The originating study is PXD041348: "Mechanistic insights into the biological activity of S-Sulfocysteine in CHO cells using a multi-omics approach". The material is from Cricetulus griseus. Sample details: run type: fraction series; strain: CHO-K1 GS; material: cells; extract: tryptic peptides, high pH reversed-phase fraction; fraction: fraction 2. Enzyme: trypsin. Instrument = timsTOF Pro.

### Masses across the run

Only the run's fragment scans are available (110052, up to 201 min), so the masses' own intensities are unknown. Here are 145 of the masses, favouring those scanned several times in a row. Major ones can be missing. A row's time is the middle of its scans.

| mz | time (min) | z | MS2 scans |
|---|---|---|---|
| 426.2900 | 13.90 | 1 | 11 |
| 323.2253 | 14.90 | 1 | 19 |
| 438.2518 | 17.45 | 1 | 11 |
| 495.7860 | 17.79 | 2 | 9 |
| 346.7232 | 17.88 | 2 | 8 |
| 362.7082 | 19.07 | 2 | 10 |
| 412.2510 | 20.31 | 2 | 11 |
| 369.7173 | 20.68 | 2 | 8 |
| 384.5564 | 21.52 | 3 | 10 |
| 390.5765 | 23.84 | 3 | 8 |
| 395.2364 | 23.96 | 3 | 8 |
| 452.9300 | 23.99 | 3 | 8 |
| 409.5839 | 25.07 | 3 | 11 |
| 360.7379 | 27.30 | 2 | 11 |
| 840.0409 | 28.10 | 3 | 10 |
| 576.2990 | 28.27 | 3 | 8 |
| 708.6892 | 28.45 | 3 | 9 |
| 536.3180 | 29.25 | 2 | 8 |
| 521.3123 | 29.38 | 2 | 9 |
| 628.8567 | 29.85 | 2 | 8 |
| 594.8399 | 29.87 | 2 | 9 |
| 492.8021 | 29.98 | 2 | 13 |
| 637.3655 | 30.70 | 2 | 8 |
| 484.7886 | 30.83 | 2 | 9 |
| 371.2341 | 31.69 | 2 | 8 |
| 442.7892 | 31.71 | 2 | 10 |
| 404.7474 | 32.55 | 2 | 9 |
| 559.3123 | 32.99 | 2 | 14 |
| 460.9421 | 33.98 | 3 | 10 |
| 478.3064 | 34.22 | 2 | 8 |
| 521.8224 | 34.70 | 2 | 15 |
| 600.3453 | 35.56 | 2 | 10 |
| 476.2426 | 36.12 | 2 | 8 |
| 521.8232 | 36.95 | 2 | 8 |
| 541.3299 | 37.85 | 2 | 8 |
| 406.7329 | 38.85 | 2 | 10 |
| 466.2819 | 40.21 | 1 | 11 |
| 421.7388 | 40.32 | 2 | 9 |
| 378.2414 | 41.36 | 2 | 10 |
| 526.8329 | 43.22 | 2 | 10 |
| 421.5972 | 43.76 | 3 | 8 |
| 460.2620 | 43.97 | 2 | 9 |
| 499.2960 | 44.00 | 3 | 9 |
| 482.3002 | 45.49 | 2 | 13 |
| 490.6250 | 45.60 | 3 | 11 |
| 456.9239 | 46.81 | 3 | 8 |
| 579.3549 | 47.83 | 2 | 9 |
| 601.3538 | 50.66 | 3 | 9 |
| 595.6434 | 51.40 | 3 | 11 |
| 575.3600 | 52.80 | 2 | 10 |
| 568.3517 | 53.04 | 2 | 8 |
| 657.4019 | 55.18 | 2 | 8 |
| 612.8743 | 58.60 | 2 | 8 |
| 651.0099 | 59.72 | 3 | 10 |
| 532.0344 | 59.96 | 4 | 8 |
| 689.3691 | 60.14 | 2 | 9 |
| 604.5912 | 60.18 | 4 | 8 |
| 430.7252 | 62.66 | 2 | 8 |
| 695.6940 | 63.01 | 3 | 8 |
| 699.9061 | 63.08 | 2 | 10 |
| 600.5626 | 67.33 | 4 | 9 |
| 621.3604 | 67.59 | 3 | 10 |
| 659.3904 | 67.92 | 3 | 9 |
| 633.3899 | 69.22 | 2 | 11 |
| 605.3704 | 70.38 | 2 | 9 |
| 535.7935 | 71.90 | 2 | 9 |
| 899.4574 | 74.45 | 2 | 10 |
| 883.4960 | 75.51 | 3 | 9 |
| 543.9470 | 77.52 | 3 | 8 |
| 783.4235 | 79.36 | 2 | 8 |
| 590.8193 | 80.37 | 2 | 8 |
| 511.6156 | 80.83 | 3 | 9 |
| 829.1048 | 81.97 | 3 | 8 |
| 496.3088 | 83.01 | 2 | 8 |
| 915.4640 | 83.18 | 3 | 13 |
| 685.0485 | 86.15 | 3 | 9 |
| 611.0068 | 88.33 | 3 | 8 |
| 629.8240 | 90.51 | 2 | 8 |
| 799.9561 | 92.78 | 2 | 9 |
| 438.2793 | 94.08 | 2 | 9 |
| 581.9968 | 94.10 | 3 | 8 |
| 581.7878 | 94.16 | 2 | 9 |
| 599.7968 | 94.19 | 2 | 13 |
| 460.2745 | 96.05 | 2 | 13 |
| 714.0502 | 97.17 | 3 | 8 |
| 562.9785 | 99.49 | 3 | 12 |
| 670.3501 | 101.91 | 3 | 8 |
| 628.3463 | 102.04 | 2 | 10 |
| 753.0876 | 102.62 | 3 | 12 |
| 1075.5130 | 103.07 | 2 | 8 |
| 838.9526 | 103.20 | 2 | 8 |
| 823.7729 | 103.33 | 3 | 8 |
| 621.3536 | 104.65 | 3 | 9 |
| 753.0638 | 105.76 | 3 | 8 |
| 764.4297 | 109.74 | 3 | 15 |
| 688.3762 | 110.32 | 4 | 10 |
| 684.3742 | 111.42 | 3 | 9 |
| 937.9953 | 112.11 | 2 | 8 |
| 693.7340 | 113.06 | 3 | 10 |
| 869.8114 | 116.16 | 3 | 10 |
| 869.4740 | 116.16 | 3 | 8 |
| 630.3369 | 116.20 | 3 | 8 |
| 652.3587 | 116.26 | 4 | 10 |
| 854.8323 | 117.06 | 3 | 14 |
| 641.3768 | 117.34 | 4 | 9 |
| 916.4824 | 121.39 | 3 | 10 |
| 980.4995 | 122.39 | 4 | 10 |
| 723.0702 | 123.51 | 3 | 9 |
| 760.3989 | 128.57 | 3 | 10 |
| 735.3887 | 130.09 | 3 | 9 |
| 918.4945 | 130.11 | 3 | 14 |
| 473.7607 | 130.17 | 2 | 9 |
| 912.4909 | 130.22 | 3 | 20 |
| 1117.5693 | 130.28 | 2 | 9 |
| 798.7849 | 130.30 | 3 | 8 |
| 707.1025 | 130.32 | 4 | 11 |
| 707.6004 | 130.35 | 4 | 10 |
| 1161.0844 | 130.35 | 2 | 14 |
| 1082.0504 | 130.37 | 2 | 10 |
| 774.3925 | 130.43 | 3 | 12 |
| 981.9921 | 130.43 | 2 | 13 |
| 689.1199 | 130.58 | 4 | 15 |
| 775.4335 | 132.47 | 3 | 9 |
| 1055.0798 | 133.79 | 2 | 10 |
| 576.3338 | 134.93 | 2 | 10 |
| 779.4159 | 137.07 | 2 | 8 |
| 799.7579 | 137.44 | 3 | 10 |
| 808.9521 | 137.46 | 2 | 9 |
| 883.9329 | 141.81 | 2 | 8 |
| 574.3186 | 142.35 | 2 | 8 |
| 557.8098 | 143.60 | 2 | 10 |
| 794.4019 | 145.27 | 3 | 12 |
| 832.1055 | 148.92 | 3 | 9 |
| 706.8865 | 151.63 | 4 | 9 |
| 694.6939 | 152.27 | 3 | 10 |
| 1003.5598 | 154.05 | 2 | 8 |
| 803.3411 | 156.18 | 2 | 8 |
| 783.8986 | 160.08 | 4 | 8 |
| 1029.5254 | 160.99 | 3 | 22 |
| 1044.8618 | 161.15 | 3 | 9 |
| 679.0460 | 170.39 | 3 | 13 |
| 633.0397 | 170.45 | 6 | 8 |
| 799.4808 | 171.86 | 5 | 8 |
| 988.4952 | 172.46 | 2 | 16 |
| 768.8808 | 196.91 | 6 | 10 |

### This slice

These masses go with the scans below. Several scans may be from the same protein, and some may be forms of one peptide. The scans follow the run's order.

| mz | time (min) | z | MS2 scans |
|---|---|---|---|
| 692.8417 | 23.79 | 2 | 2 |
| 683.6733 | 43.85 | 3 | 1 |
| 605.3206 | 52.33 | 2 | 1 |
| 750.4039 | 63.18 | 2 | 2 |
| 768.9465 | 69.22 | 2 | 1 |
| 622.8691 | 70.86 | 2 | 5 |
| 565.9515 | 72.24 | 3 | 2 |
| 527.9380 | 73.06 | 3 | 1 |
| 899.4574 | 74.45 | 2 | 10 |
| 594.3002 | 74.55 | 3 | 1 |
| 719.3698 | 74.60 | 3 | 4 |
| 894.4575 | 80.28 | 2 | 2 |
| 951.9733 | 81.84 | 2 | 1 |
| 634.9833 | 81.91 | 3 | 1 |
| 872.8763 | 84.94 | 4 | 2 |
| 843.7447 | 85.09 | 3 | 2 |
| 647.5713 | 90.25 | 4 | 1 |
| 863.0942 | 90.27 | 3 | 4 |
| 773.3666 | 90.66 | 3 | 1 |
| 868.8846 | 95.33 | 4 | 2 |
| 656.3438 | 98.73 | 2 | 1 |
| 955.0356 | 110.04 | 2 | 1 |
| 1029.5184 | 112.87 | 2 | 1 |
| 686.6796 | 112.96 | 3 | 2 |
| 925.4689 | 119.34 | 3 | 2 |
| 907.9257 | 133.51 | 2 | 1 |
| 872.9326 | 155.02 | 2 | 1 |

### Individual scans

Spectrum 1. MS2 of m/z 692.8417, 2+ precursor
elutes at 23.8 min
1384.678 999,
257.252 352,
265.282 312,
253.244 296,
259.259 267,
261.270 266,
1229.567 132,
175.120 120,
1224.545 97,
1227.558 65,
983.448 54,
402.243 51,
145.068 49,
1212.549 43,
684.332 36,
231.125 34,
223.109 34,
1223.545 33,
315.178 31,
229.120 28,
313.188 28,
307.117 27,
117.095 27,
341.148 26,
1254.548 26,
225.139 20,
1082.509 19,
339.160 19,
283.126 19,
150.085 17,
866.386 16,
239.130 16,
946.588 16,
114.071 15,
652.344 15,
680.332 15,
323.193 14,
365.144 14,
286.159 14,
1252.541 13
Rank 1: (tmtpro)-SQC(cam)STDVQR
Estimated confidence: 0.90
Runners-up: none
Source protein: Catalase (Cat, G3GYY6)
Matched peaks:
y1+	175.120
y3+	402.243
b3+	680.332
b6+	983.448
b7+	1082.509
a3+	652.344
prec-NH3++	684.332
prec+	1384.678

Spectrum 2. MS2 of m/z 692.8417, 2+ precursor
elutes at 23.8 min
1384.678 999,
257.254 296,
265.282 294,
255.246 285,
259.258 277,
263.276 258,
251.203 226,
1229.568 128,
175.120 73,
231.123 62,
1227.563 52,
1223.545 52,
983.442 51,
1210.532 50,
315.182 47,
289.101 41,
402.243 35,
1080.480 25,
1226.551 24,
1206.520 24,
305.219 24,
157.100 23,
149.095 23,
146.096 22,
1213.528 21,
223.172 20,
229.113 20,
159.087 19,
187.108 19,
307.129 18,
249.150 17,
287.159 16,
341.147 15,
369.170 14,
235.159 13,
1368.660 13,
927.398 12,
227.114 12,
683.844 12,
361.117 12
Same precursor as scan 1 and at about the same time. Recurring here: that scan's b6+, y1+ and y3+.
Rank 1: (tmtpro)-SQC(cam)STDVQR
Estimated confidence: 0.90
Runners-up: none
Source protein: Catalase (Cat, G3GYY6)
Matched peaks:
y1+	175.120
y3+	402.243
b6+	983.442
prec-H2O++	683.844
prec+	1384.678

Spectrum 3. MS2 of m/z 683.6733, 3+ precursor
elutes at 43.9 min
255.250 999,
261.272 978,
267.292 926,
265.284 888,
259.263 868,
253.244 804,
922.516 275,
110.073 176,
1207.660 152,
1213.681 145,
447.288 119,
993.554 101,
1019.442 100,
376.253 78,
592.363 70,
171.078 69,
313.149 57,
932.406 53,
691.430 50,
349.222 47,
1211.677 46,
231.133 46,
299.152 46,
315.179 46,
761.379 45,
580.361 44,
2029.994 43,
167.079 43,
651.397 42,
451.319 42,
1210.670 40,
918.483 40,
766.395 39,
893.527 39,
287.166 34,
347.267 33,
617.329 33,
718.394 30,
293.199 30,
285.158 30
Rank 1: (tmtpro)-VSTVTTHSNNSEEPSR
Estimated confidence: 0.90
Runners-up: none
Source protein: Clusterin (Clu, G3HNJ3)
Matched peaks:
y8+	932.406
y9+	1019.442
b3+	592.363
b4+	691.430
b6+	893.527
Imm-H	110.073

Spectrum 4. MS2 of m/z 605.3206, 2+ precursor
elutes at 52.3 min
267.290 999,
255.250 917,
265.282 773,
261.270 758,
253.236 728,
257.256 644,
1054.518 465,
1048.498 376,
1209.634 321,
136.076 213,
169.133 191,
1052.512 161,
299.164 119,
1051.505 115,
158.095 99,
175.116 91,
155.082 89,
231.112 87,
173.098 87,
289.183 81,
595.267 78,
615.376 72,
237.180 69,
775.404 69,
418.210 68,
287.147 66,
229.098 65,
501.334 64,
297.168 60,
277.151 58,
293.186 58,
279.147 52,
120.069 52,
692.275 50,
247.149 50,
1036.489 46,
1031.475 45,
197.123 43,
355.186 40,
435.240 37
Rank 1: (tmtpro)-PVNC(cam)PYR
Estimated confidence: 0.50
Runners-up: another sequence or form (0.50)
Source protein: Catalase (Cat, G3GYY6), if the peptide is right
Matched peaks:
y1+	175.116
y3+	435.240
y4+	595.267
b2+	501.334
b3+	615.376
b4+	775.404
y1-NH3+	158.095
y3-NH3+	418.210
y5-NH3+	692.275
prec+	1209.634
Imm-Y	136.076

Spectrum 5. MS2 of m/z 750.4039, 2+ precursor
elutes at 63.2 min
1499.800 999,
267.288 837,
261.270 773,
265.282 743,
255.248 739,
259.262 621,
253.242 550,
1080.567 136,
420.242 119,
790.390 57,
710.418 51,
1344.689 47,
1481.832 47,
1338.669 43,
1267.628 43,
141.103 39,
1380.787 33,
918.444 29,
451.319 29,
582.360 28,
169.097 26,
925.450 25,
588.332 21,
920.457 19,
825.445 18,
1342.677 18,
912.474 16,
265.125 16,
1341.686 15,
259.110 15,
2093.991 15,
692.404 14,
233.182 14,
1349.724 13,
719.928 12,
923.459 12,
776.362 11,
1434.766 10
Rank 1: (tmtpro)-DPASDQMK(tmtpro)
Estimated confidence: 0.90
Runners-up: none
Source protein: Catalase (Cat, G3GYY6)
Matched peaks:
y1+	451.319
y2+	582.360
y3+	710.418
y4+	825.445
y5+	912.474
y7+	1080.567
b1+	420.242
b3+	588.332
b5+	790.390
b6+	918.444
y3-H2O+	692.404
prec+	1499.800

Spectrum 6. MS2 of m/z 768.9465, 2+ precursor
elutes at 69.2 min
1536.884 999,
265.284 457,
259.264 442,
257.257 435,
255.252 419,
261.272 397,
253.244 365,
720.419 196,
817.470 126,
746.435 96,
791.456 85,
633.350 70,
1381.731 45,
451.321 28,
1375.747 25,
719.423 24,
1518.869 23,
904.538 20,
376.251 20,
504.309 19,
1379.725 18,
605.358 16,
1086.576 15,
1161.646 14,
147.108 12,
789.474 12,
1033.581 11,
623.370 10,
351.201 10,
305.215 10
Rank 1: (tmtpro)-AQEIAPGDK(tmtpro)
Estimated confidence: 0.99
Runners-up: none
Source protein: Peptidyl-prolyl cis-trans isomerase D (LOC100752921, A0A3L7IHP4)
Matched peaks:
y1+	451.321
y3+	623.370
y4+	720.419
y5+	791.456
y6+	904.538
y7+	1033.581
y8+	1161.646
b1+	376.251
b2+	504.309
b3+	633.350
b4+	746.435
b5+	817.470
b8+	1086.576
a3+	605.358
a5+	789.474
prec+	1536.884
tag ion	305.215

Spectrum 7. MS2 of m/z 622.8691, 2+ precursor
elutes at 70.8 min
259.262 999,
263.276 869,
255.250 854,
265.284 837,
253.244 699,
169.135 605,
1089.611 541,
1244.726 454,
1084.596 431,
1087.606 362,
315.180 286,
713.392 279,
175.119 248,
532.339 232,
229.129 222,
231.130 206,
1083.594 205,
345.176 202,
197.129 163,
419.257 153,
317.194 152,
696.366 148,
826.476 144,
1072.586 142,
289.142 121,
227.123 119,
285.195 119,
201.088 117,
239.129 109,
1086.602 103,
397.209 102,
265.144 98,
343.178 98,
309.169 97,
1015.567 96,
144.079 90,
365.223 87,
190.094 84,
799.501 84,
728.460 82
Rank 1: (tmtpro)-NLPVAEAAR
Estimated confidence: 0.99
Runners-up: none
Source protein: Catalase (Cat, G3GYY6)
Matched peaks:
y1+	175.119
y3+	317.194
y7+	713.392
y8+	826.476
b1+	419.257
b2+	532.339
b4+	728.460
b5+	799.501
y2-NH3+	229.129
y7-NH3+	696.366
prec+	1244.726

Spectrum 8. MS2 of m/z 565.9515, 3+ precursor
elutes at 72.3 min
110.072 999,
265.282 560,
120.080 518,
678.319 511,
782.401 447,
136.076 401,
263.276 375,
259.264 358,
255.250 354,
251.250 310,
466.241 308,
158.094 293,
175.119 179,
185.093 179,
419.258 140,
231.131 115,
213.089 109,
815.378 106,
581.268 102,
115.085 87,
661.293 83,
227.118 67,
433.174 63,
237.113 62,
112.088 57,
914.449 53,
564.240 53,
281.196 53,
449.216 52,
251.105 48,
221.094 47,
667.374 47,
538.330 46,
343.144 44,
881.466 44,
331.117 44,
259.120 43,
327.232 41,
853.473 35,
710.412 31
Rank 1: (tmtpro)-NFTDVHPDYGAR
Estimated confidence: 0.99
Runners-up: none
Source protein: Catalase (Cat, G3GYY6)
Matched peaks:
y1+	175.119
y4+	466.241
y5+	581.268
y6+	678.319
y7+	815.378
y8+	914.449
b1+	419.258
b3+	667.374
b4+	782.401
b5+	881.466
y1-NH3+	158.094
y4-NH3+	449.216
y5-NH3+	564.240
y6-NH3+	661.293
a2+	538.330
a5+	853.473
PD-CO internal	185.093
PD internal	213.089
YG internal	221.094
PDYG internal	433.174
Imm-H	110.072
Imm-R-NH3	112.088
Imm-F	120.080
Imm-Y	136.076

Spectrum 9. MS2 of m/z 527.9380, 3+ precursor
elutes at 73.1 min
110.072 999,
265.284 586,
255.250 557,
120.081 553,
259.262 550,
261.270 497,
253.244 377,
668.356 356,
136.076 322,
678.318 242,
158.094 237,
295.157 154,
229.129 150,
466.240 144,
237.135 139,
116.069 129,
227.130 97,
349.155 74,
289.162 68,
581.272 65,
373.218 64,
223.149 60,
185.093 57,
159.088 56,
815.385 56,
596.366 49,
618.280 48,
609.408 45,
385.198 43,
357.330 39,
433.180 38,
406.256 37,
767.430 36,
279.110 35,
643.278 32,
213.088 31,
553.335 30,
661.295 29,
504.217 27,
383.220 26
Relative to scan 8, this peptide measures about 114.04 Da lighter. The peaks in common include that scan's y4+, y5+, y6+ and y7+. Shifted by that mass: scan 8's b3+ to 553.335 (b2+ here), b4+ to 668.356 (b3+ here), b5+ to 767.430 (b4+ here).
Rank 1: (tmtpro)-FTDVHPDYGAR
Estimated confidence: 0.99
Runners-up: none
Source protein: Catalase (Cat, G3GYY6)
Matched peaks:
y4+	466.240
y5+	581.272
y6+	678.318
y7+	815.385
b2+	553.335
b3+	668.356
b4+	767.430
y1-NH3+	158.094
y2-NH3+	229.129
y6-NH3+	661.295
PD-CO internal	185.093
PD internal	213.088
VH internal	237.135
Imm-H	110.072
Imm-F	120.081
Imm-Y	136.076

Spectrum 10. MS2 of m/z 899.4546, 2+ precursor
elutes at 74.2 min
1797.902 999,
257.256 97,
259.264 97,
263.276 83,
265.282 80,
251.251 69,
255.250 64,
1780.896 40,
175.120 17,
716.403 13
Rank 1: (tmtpro)-FNSANEDNVTQVR
Estimated confidence: 0.60
Runners-up: another sequence or form (0.40)
Source protein: Catalase (Cat, G3GYY6), if the peptide is right
Matched peaks:
y1+	175.120
y6+	716.403
prec+	1797.902

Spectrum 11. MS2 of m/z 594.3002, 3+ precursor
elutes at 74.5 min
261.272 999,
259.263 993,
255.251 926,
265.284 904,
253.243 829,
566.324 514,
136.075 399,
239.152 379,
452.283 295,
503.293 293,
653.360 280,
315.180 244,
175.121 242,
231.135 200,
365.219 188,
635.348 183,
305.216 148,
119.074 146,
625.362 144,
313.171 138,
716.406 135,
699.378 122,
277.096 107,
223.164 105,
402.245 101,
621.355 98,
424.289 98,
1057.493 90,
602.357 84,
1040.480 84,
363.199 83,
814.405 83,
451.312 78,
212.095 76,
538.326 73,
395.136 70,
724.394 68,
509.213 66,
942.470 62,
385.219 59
Rank 1: (tmtpro)-FNSAN(-nh3)EDNVTQVR
Estimated confidence: 0.70
Runners-up: (tmtpro)-FNSANEDN(-nh3)VTQVR (0.05); another sequence or form (0.25)
Same sequence; the site is what is uncertain.
Source protein: Catalase (Cat, G3GYY6), if the peptide is right
Matched peaks under the best match:
y1+	175.121
y3+	402.245
y4+	503.293
y5+	602.357
y6+	716.406
y9+	1057.493
b1+	452.283
b2+	566.324
b3+	653.360
b4+	724.394
y3-NH3+	385.219
y6-NH3+	699.378
y7-NH3+	814.405
y8-H2O+	942.470
b3-H2O+	635.348
a1+	424.289
a2+	538.326
a3+	625.362
tag ion	305.216

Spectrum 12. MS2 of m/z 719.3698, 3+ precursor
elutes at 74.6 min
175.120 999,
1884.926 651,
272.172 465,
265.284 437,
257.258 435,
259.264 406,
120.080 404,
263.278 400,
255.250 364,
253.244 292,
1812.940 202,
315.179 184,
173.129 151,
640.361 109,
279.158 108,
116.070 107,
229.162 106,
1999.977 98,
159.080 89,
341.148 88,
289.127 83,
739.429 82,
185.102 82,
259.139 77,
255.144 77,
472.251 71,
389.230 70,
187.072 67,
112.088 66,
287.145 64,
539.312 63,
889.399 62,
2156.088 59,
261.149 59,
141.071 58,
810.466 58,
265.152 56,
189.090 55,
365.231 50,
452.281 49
Rank 1: (tmtpro)-FSTVAGESGSADTVRDPR
Estimated confidence: 0.90
Runners-up: none
Source protein: Catalase (Cat, G3GYY6)
Matched peaks:
y1+	175.120
y2+	272.172
b1+	452.281
b2+	539.312
b3+	640.361
b4+	739.429
b5+	810.466
b16+	1884.926
y2-NH3+	255.144
prec+	2156.088
DTVR internal	472.251
Imm-R-NH3	112.088
Imm-F	120.080

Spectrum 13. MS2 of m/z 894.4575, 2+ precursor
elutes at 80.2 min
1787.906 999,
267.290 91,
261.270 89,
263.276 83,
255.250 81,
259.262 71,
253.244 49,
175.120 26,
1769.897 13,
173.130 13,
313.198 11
Rank 1: (tmtpro)-FSTVAGESGSADTVR
Estimated confidence: 0.60
Runners-up: another sequence or form (0.40)
Source protein: Catalase (Cat, G3GYY6), if the peptide is right
Matched peaks:
y1+	175.120
prec+	1787.906

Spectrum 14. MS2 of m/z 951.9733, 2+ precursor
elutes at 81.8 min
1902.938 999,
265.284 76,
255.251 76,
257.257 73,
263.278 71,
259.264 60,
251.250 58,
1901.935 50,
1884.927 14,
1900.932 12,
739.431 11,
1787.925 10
Rank 1: (tmtpro)-FSTVAGESGSADTVRD
Estimated confidence: 0.60
Runners-up: another sequence or form (0.40)
Source protein: Catalase (Cat, G3GYY6), if the peptide is right
Matched peaks:
b4+	739.431
prec+	1902.938

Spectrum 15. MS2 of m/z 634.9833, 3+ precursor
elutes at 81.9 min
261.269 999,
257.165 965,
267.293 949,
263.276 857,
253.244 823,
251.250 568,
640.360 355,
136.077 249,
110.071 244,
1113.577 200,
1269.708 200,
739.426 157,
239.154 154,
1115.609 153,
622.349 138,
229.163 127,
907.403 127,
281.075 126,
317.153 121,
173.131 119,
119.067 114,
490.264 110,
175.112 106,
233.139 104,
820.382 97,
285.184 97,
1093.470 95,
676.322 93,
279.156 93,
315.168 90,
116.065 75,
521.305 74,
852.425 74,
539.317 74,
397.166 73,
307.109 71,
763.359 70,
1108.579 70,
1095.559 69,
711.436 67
Against scan 12, the neutral mass is about 253.16 Da lighter. Recurring here: scan 12's b2+, b3+ and b4+.
Rank 1: (tmtpro)-FSTVAGESGSADTVRD
Estimated confidence: 0.90
Runners-up: none
Source protein: Catalase (Cat, G3GYY6)
Matched peaks:
y4+	490.264
y6+	676.322
y7+	763.359
y8+	820.382
y9+	907.403
y11+	1093.470
b2+	539.317
b3+	640.360
b4+	739.426
b2-H2O+	521.305
b3-H2O+	622.349
a4+	711.436

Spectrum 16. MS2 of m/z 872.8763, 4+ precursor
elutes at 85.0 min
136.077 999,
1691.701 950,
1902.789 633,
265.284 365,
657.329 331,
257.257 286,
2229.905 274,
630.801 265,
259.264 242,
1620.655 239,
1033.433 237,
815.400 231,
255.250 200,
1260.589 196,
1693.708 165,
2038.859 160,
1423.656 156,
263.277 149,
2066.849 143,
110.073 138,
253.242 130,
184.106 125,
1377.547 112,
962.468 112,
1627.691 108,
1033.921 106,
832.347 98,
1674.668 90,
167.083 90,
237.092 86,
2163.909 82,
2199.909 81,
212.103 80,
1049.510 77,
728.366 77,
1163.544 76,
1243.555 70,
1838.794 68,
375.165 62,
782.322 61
Rank 1: (tmtpro)-DGPM(ox)C(cam)MHDNQGGAPNYYPNSFSAPEQQR
Estimated confidence: 0.55
Runners-up: (tmtpro)-DGPMC(cam)M(ox)HDNQGGAPNYYPNSFSAPEQQR (0.35)
Same sequence; the site is what is uncertain.
Source protein: Catalase (Cat, G3GYY6)
Matched peaks under the best match:
y5+	657.329
y6+	728.366
y7+	815.400
y8+	962.468
y9+	1049.510
y10+	1163.544
y11+	1260.589
y11++	630.801
y12+	1423.656
b11++	782.322
b12+	1620.655
b13+	1691.701
b15+	1902.789
b16++	1033.433
y11-NH3+	1243.555
b13-CH4SO+	1627.691
b13-NH3+	1674.668
b15-CH4SO+	1838.794
PN-CO internal	184.106
PN internal	212.103
PNY internal	375.165
Imm-H	110.073
Imm-Y	136.077

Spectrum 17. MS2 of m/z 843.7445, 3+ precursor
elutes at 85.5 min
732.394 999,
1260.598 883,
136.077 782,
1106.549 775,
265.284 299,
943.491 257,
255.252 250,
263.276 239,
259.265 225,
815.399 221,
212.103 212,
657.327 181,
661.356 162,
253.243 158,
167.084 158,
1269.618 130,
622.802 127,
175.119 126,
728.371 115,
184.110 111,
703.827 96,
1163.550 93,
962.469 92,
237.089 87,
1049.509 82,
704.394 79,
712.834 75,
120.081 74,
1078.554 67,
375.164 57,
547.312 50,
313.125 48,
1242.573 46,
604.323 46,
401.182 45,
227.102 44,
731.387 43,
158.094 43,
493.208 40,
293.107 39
Rank 1: (tmtpro)-NQGGAPNYYPNSFSAPEQQR
Estimated confidence: 0.99
Runners-up: none
Source protein: Catalase (Cat, G3GYY6)
Matched peaks:
y1+	175.119
y5+	657.327
y6+	728.371
y7+	815.399
y8+	962.469
y9+	1049.509
y10+	1163.550
y11+	1260.598
b2+	547.312
b4+	661.356
b5+	732.394
b7+	943.491
b8+	1106.549
b9+	1269.618
y1-NH3+	158.094
y11-H2O+	1242.573
y12-NH3++	703.827
a8+	1078.554
PN-CO internal	184.110
PN internal	212.103
PE internal	227.102
PNY internal	375.164
Imm-F	120.081
Imm-Y	136.077

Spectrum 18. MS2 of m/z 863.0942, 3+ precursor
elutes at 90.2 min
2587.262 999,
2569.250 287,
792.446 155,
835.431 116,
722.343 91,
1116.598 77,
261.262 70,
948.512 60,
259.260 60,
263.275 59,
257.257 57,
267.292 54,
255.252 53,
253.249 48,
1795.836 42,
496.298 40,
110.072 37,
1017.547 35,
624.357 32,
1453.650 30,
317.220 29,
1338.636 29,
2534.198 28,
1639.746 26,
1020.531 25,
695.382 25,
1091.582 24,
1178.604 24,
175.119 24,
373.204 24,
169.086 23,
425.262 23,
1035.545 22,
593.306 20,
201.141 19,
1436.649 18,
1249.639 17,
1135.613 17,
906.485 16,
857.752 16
Rank 1: (tmtpro)-C(cam)QEILSVDC(cam)SANNPAQAHLR
Estimated confidence: 0.99
Runners-up: none
Source protein: Clusterin (Clu, G3HNJ3)
Matched peaks:
y1+	175.119
y3+	425.262
y4+	496.298
y5+	624.357
y6+	695.382
y7+	792.446
y8+	906.485
y9+	1020.531
y10+	1091.582
y11+	1178.604
y12+	1338.636
y13+	1453.650
y15+	1639.746
b2+	593.306
b3+	722.343
b4+	835.431
b5+	948.512
b6+	1035.545
b8+	1249.639
b13+	1795.836
y13-NH3+	1436.649
b6-H2O+	1017.547
b7-H2O+	1116.598
prec+	2587.262
Imm-H	110.072

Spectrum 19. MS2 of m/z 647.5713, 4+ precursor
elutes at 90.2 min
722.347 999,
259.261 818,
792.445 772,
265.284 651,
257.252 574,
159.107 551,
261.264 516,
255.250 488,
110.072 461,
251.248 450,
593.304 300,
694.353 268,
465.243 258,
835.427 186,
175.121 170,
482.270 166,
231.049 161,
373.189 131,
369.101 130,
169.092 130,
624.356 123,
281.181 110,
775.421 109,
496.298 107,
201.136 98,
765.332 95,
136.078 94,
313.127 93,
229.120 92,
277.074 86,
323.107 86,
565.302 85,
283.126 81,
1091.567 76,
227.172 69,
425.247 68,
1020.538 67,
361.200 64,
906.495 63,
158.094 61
The same neutral mass as scan 18, at another charge and at about the same time. Recurring here: scan 18's b4+, y1+, y4+, y5+, y7+, y8+, y9+ and y10+.
Rank 1: (tmtpro)-C(cam)QEILSVDC(cam)SANNPAQAHLR
Estimated confidence: 0.99
Runners-up: none
Source protein: Clusterin (Clu, G3HNJ3)
Matched peaks:
y1+	175.121
y4+	496.298
y5+	624.356
y7+	792.445
y8+	906.495
y9+	1020.538
y10+	1091.567
b1+	465.243
b2+	593.304
b3+	722.347
b4+	835.427
y1-NH3+	158.094
y7-NH3+	775.421
a2+	565.302
a3+	694.353
Imm-H	110.072

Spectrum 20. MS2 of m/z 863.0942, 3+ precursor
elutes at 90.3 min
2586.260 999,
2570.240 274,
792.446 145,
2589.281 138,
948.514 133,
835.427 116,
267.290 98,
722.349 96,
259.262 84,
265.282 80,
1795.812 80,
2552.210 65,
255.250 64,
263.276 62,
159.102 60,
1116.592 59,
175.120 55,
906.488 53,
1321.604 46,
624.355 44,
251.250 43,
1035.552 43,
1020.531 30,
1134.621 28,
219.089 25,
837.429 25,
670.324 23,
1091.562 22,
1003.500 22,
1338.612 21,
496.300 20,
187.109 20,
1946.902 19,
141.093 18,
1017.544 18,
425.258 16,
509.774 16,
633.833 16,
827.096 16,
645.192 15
Same precursor as scan 18 and at about the same time. Shared peaks include scan 18's y3+, y4+, y5+, y7+, y8+, y9+, y10+ and y12+.
Rank 1: (tmtpro)-C(cam)QEILSVDC(cam)SANNPAQAHLR
Estimated confidence: 0.99
Runners-up: none
Source protein: Clusterin (Clu, G3HNJ3)
Matched peaks:
y1+	175.120
y3+	425.258
y4+	496.300
y5+	624.355
y7+	792.446
y8+	906.488
y9+	1020.531
y10+	1091.562
y12+	1338.612
b3+	722.349
b4+	835.427
b5+	948.514
b6+	1035.552
b7+	1134.621
b13+	1795.812
y9-NH3+	1003.500
y12-NH3+	1321.604
b6-H2O+	1017.544
b7-H2O+	1116.592
b15-NH3+	1946.902

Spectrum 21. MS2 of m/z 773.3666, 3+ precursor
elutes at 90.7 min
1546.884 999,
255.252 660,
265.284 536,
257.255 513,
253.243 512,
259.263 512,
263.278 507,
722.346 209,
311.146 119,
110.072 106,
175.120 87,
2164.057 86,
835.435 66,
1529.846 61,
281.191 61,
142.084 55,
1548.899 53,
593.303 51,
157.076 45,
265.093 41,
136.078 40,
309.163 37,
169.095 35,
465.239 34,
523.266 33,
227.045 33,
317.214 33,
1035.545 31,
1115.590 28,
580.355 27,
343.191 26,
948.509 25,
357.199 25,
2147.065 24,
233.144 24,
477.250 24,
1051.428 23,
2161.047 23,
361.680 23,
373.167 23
Relative to scan 19, this peptide measures about 269.18 Da lighter. The peaks in common include scan 19's b1+, b2+, b3+ and b4+. Shifted by that mass: that scan's y7+ to 523.266 (y5+ here).
Rank 1: (tmtpro)-C(cam)QEILSVDC(cam)SANNPAQAH
Estimated confidence: 0.90
Runners-up: none
Source protein: Clusterin (Clu, G3HNJ3)
Matched peaks:
y5+	523.266
b1+	465.239
b2+	593.303
b3+	722.346
b4+	835.435
b5+	948.509
b6+	1035.545
y10-H2O+	1051.428
Imm-H	110.072

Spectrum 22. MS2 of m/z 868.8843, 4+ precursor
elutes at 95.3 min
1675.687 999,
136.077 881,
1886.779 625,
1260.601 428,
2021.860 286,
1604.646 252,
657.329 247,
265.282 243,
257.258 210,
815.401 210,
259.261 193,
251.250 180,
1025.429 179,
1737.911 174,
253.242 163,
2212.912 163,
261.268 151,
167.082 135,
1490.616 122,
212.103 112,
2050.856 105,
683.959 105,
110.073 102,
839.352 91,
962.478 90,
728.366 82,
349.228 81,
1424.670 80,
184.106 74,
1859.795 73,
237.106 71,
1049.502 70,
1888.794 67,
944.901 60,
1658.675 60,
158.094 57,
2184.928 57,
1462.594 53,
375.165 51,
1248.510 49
Compared with scan 17, the neutral mass is about 943.30 Da heavier. The peaks in common include scan 17's y5+, y6+, y7+, y8+, y9+ and y11+. Shifted by that mass: that scan's b2+ to 1490.616 (b10+ here), b4+ to 1604.646 (b12+ here), b5+ to 1675.687 (b13+ here), b7+ to 1886.779 (b15+ here), b9+ to 2212.912 (b17+ here).
Rank 1: (tmtpro)-DGPMC(cam)MHDNQGGAPNYYPNSFSAPEQQR
Estimated confidence: 0.90
Runners-up: none
Source protein: Catalase (Cat, G3GYY6)
Matched peaks:
y5+	657.329
y6+	728.366
y7+	815.401
y8+	962.478
y9+	1049.502
y11+	1260.601
b8+	1248.510
b10+	1490.616
b12+	1604.646
b13+	1675.687
b15+	1886.779
b16++	1025.429
b17+	2212.912
y1-NH3+	158.094
b13-NH3+	1658.675
a17+	2184.928
PN-CO internal	184.106
PN internal	212.103
PNY internal	375.165
Imm-H	110.073
Imm-Y	136.077

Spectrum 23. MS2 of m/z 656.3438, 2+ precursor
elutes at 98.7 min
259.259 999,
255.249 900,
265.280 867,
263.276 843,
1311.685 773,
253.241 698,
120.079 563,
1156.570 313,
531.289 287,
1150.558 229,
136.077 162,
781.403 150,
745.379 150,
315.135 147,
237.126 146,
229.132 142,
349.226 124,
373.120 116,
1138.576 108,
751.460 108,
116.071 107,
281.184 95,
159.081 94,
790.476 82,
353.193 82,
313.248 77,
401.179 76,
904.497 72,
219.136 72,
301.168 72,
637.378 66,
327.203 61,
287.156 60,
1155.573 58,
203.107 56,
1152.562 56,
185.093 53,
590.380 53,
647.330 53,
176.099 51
Rank 1: (tmtpro)-FDVDIGGER
Estimated confidence: 0.45
Runners-up: another sequence or form (0.55)
Source protein: Peptidyl-prolyl cis-trans isomerase D (LOC100752921, A0A3L7IHP4), if the peptide is right
Matched peaks:
y5+	531.289
y7+	745.379
b4+	781.403
y4-NH3+	401.179
prec-H2O++	647.330
prec+	1311.685
Imm-F	120.079

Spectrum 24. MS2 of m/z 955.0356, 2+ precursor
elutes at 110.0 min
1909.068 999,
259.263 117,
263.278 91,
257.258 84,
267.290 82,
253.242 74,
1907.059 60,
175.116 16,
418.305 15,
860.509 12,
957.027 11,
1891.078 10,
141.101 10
Rank 1: (tmtpro)-IIEEAPAPGINPEVR
Estimated confidence: 0.60
Runners-up: another sequence or form (0.40)
Source protein: Methylcrotonoyl-CoA carboxylase subunit alpha, mitochondrial (Mccc1, A0A9J7F194), if the peptide is right
Matched peaks:
y1+	175.116
b1+	418.305
b5+	860.509
prec+	1909.068

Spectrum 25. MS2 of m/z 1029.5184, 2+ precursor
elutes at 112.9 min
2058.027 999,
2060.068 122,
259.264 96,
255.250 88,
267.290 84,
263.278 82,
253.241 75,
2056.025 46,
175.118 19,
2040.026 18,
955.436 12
Rank 1: (tmtpro)-QQSQVLDAMQDSFTR
Estimated confidence: 0.60
Runners-up: another sequence or form (0.40)
Source protein: Clusterin (Clu, G3HNJ3), if the peptide is right
Matched peaks:
y1+	175.118
y8+	955.436
prec+	2058.027

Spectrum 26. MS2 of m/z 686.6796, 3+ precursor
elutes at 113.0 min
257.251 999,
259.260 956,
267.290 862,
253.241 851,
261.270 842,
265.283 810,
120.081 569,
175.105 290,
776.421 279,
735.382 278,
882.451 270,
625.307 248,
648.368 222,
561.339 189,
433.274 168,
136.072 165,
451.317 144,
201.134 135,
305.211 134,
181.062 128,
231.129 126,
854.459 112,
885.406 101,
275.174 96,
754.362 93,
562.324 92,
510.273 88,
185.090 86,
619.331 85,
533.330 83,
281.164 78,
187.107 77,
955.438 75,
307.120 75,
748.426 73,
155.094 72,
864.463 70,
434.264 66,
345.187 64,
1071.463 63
Rank 1: (tmtpro)-QQSQVLDAMQDSFTR
Estimated confidence: 0.90
Runners-up: none
Source protein: Clusterin (Clu, G3HNJ3)
Matched peaks:
y4+	510.273
y5+	625.307
y8+	955.438
b1+	433.274
b2+	561.339
b3+	648.368
b4+	776.421
a2+	533.330
Imm-F	120.081

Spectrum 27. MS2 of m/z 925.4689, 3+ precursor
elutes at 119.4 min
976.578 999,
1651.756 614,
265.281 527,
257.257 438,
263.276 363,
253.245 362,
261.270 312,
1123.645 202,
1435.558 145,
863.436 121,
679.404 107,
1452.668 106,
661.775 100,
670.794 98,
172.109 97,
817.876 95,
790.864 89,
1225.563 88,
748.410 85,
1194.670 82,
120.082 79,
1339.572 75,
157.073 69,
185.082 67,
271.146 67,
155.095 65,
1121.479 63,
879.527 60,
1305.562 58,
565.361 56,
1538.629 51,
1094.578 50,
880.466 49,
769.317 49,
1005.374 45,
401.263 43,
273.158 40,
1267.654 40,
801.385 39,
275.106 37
Rank 1: (tmtpro)-SENLDC(cam)NSDLQAFPSLNNK(tmtpro)
Estimated confidence: 0.99
Runners-up: none
Source protein: Fibulin-7 (I79_003452, G3H002)
Matched peaks:
y2+	565.361
y3+	679.404
y5+	879.527
y6+	976.578
y7+	1123.645
y8+	1194.670
b4+	748.410
b5+	863.436
b9+	1339.572
b10+	1452.668
b12+	1651.756
Imm-F	120.082

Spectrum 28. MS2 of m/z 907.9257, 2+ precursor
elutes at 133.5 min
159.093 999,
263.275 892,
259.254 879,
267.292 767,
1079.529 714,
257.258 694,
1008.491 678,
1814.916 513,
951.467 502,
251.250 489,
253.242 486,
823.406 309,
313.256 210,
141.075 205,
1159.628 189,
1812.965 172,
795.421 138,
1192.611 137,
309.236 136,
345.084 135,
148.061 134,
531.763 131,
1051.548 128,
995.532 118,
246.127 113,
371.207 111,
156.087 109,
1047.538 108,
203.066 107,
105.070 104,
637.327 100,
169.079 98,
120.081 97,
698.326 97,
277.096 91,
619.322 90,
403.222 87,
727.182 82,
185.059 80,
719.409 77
Rank 1: (tmtpro)-MSNWQGAIDSC(cam)LE
Estimated confidence: 0.99
Runners-up: none
Source protein: Peptidyl-prolyl cis-trans isomerase D (LOC100752921, A0A3L7IHP4)
Matched peaks:
y1+	148.061
b3+	637.327
b4+	823.406
b5+	951.467
b6+	1008.491
b7+	1079.529
b8+	1192.611
b3-H2O+	619.322
Imm-W	159.093

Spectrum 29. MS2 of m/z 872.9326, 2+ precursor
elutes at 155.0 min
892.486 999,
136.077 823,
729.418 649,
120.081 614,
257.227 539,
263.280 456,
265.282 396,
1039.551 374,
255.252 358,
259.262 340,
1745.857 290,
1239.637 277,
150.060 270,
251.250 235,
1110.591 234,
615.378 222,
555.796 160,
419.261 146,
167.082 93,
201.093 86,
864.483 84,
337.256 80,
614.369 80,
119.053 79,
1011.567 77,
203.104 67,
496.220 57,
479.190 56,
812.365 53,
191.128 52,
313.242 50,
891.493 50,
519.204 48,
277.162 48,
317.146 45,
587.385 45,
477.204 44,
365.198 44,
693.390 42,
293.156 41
Rank 1: (tmtpro)-NPVNYFAEVEQM
Estimated confidence: 0.99
Runners-up: none
Source protein: Catalase (Cat, G3GYY6)
Matched peaks:
y1+	150.060
b1+	419.261
b3+	615.378
b4+	729.418
b5+	892.486
b6+	1039.551
b7+	1110.591
b8+	1239.637
a3+	587.385
NYFA internal	496.220
Imm-F	120.081
Imm-Y	136.077

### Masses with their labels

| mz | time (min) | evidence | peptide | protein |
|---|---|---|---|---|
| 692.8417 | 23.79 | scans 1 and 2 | (tmtpro)-SQC(cam)STDVQR | Cat |
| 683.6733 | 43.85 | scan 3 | (tmtpro)-VSTVTTHSNNSEEPSR | Clu |
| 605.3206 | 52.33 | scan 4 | (tmtpro)-PVNC(cam)PYR (uncertain) | Cat, if the peptide is right |
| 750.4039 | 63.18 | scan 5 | (tmtpro)-DPASDQMK(tmtpro) | Cat |
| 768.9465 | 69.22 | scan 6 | (tmtpro)-AQEIAPGDK(tmtpro) | Peptidyl-prolyl cis-trans isomerase D (A0A3L7IHP4) |
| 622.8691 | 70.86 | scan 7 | (tmtpro)-NLPVAEAAR | Cat |
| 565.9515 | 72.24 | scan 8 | (tmtpro)-NFTDVHPDYGAR | Cat |
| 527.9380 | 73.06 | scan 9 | (tmtpro)-FTDVHPDYGAR | Cat |
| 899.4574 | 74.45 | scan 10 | (tmtpro)-FNSANEDNVTQVR (uncertain) | Cat, if the peptide is right |
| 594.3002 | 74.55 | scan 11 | (tmtpro)-FNSAN(-nh3)EDNVTQVR (uncertain) | Cat, if the peptide is right |
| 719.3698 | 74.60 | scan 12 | (tmtpro)-FSTVAGESGSADTVRDPR | Cat |
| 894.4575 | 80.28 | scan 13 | (tmtpro)-FSTVAGESGSADTVR (uncertain) | Cat, if the peptide is right |
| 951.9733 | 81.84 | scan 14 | (tmtpro)-FSTVAGESGSADTVRD (uncertain) | Cat, if the peptide is right |
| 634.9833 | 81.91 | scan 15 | (tmtpro)-FSTVAGESGSADTVRD | Cat |
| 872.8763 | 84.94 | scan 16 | (tmtpro)-DGPM(ox)C(cam)MHDNQGGAPNYYPNSFSAPEQQR (site uncertain) | Cat |
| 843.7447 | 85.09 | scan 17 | (tmtpro)-NQGGAPNYYPNSFSAPEQQR | Cat |
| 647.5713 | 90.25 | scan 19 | (tmtpro)-C(cam)QEILSVDC(cam)SANNPAQAHLR | Clu |
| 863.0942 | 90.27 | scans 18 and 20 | (tmtpro)-C(cam)QEILSVDC(cam)SANNPAQAHLR | Clu |
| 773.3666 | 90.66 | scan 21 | (tmtpro)-C(cam)QEILSVDC(cam)SANNPAQAH | Clu |
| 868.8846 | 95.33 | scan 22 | (tmtpro)-DGPMC(cam)MHDNQGGAPNYYPNSFSAPEQQR | Cat |
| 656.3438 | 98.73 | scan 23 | (tmtpro)-FDVDIGGER (only a guess) | Peptidyl-prolyl cis-trans isomerase D (A0A3L7IHP4), if the peptide is right |
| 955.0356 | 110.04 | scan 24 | (tmtpro)-IIEEAPAPGINPEVR (uncertain) | Mccc1, if the peptide is right |
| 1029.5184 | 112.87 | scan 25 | (tmtpro)-QQSQVLDAMQDSFTR (uncertain) | Clu, if the peptide is right |
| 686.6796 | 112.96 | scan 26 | (tmtpro)-QQSQVLDAMQDSFTR | Clu |
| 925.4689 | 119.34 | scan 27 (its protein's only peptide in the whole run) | (tmtpro)-SENLDC(cam)NSDLQAFPSLNNK(tmtpro) | Fibulin-7 (G3H002) (rests on one peptide) |
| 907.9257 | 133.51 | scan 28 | (tmtpro)-MSNWQGAIDSC(cam)LE | Peptidyl-prolyl cis-trans isomerase D (A0A3L7IHP4) |
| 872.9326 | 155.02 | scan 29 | (tmtpro)-NPVNYFAEVEQM | Cat |

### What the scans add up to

- Scans 1, 2, 5, 7, 8, 9, 12, 15, 16, 17, 22 and 29: 10 peptides of Catalase (Cat, G3GYY6). These scans cover residues 34-41, 141-158, 272-280, 349-360, 417-444, 451-459 and 509-520 of its 555 residues. Scans 4, 10, 11, 13 and 14 may belong here too.
- Scans 3, 18, 19, 20, 21 and 26: 4 peptides of Clusterin (Clu, G3HNJ3). These scans cover residues 167-181, 303-322 and 384-399 of its 447 residues. Scan 25 may belong here too.
- Scans 6 and 28: 2 peptides of Peptidyl-prolyl cis-trans isomerase D (LOC100752921, A0A3L7IHP4). These scans cover residues 286-298 and 333-341 of its 370 residues. Scan 23 may belong here too.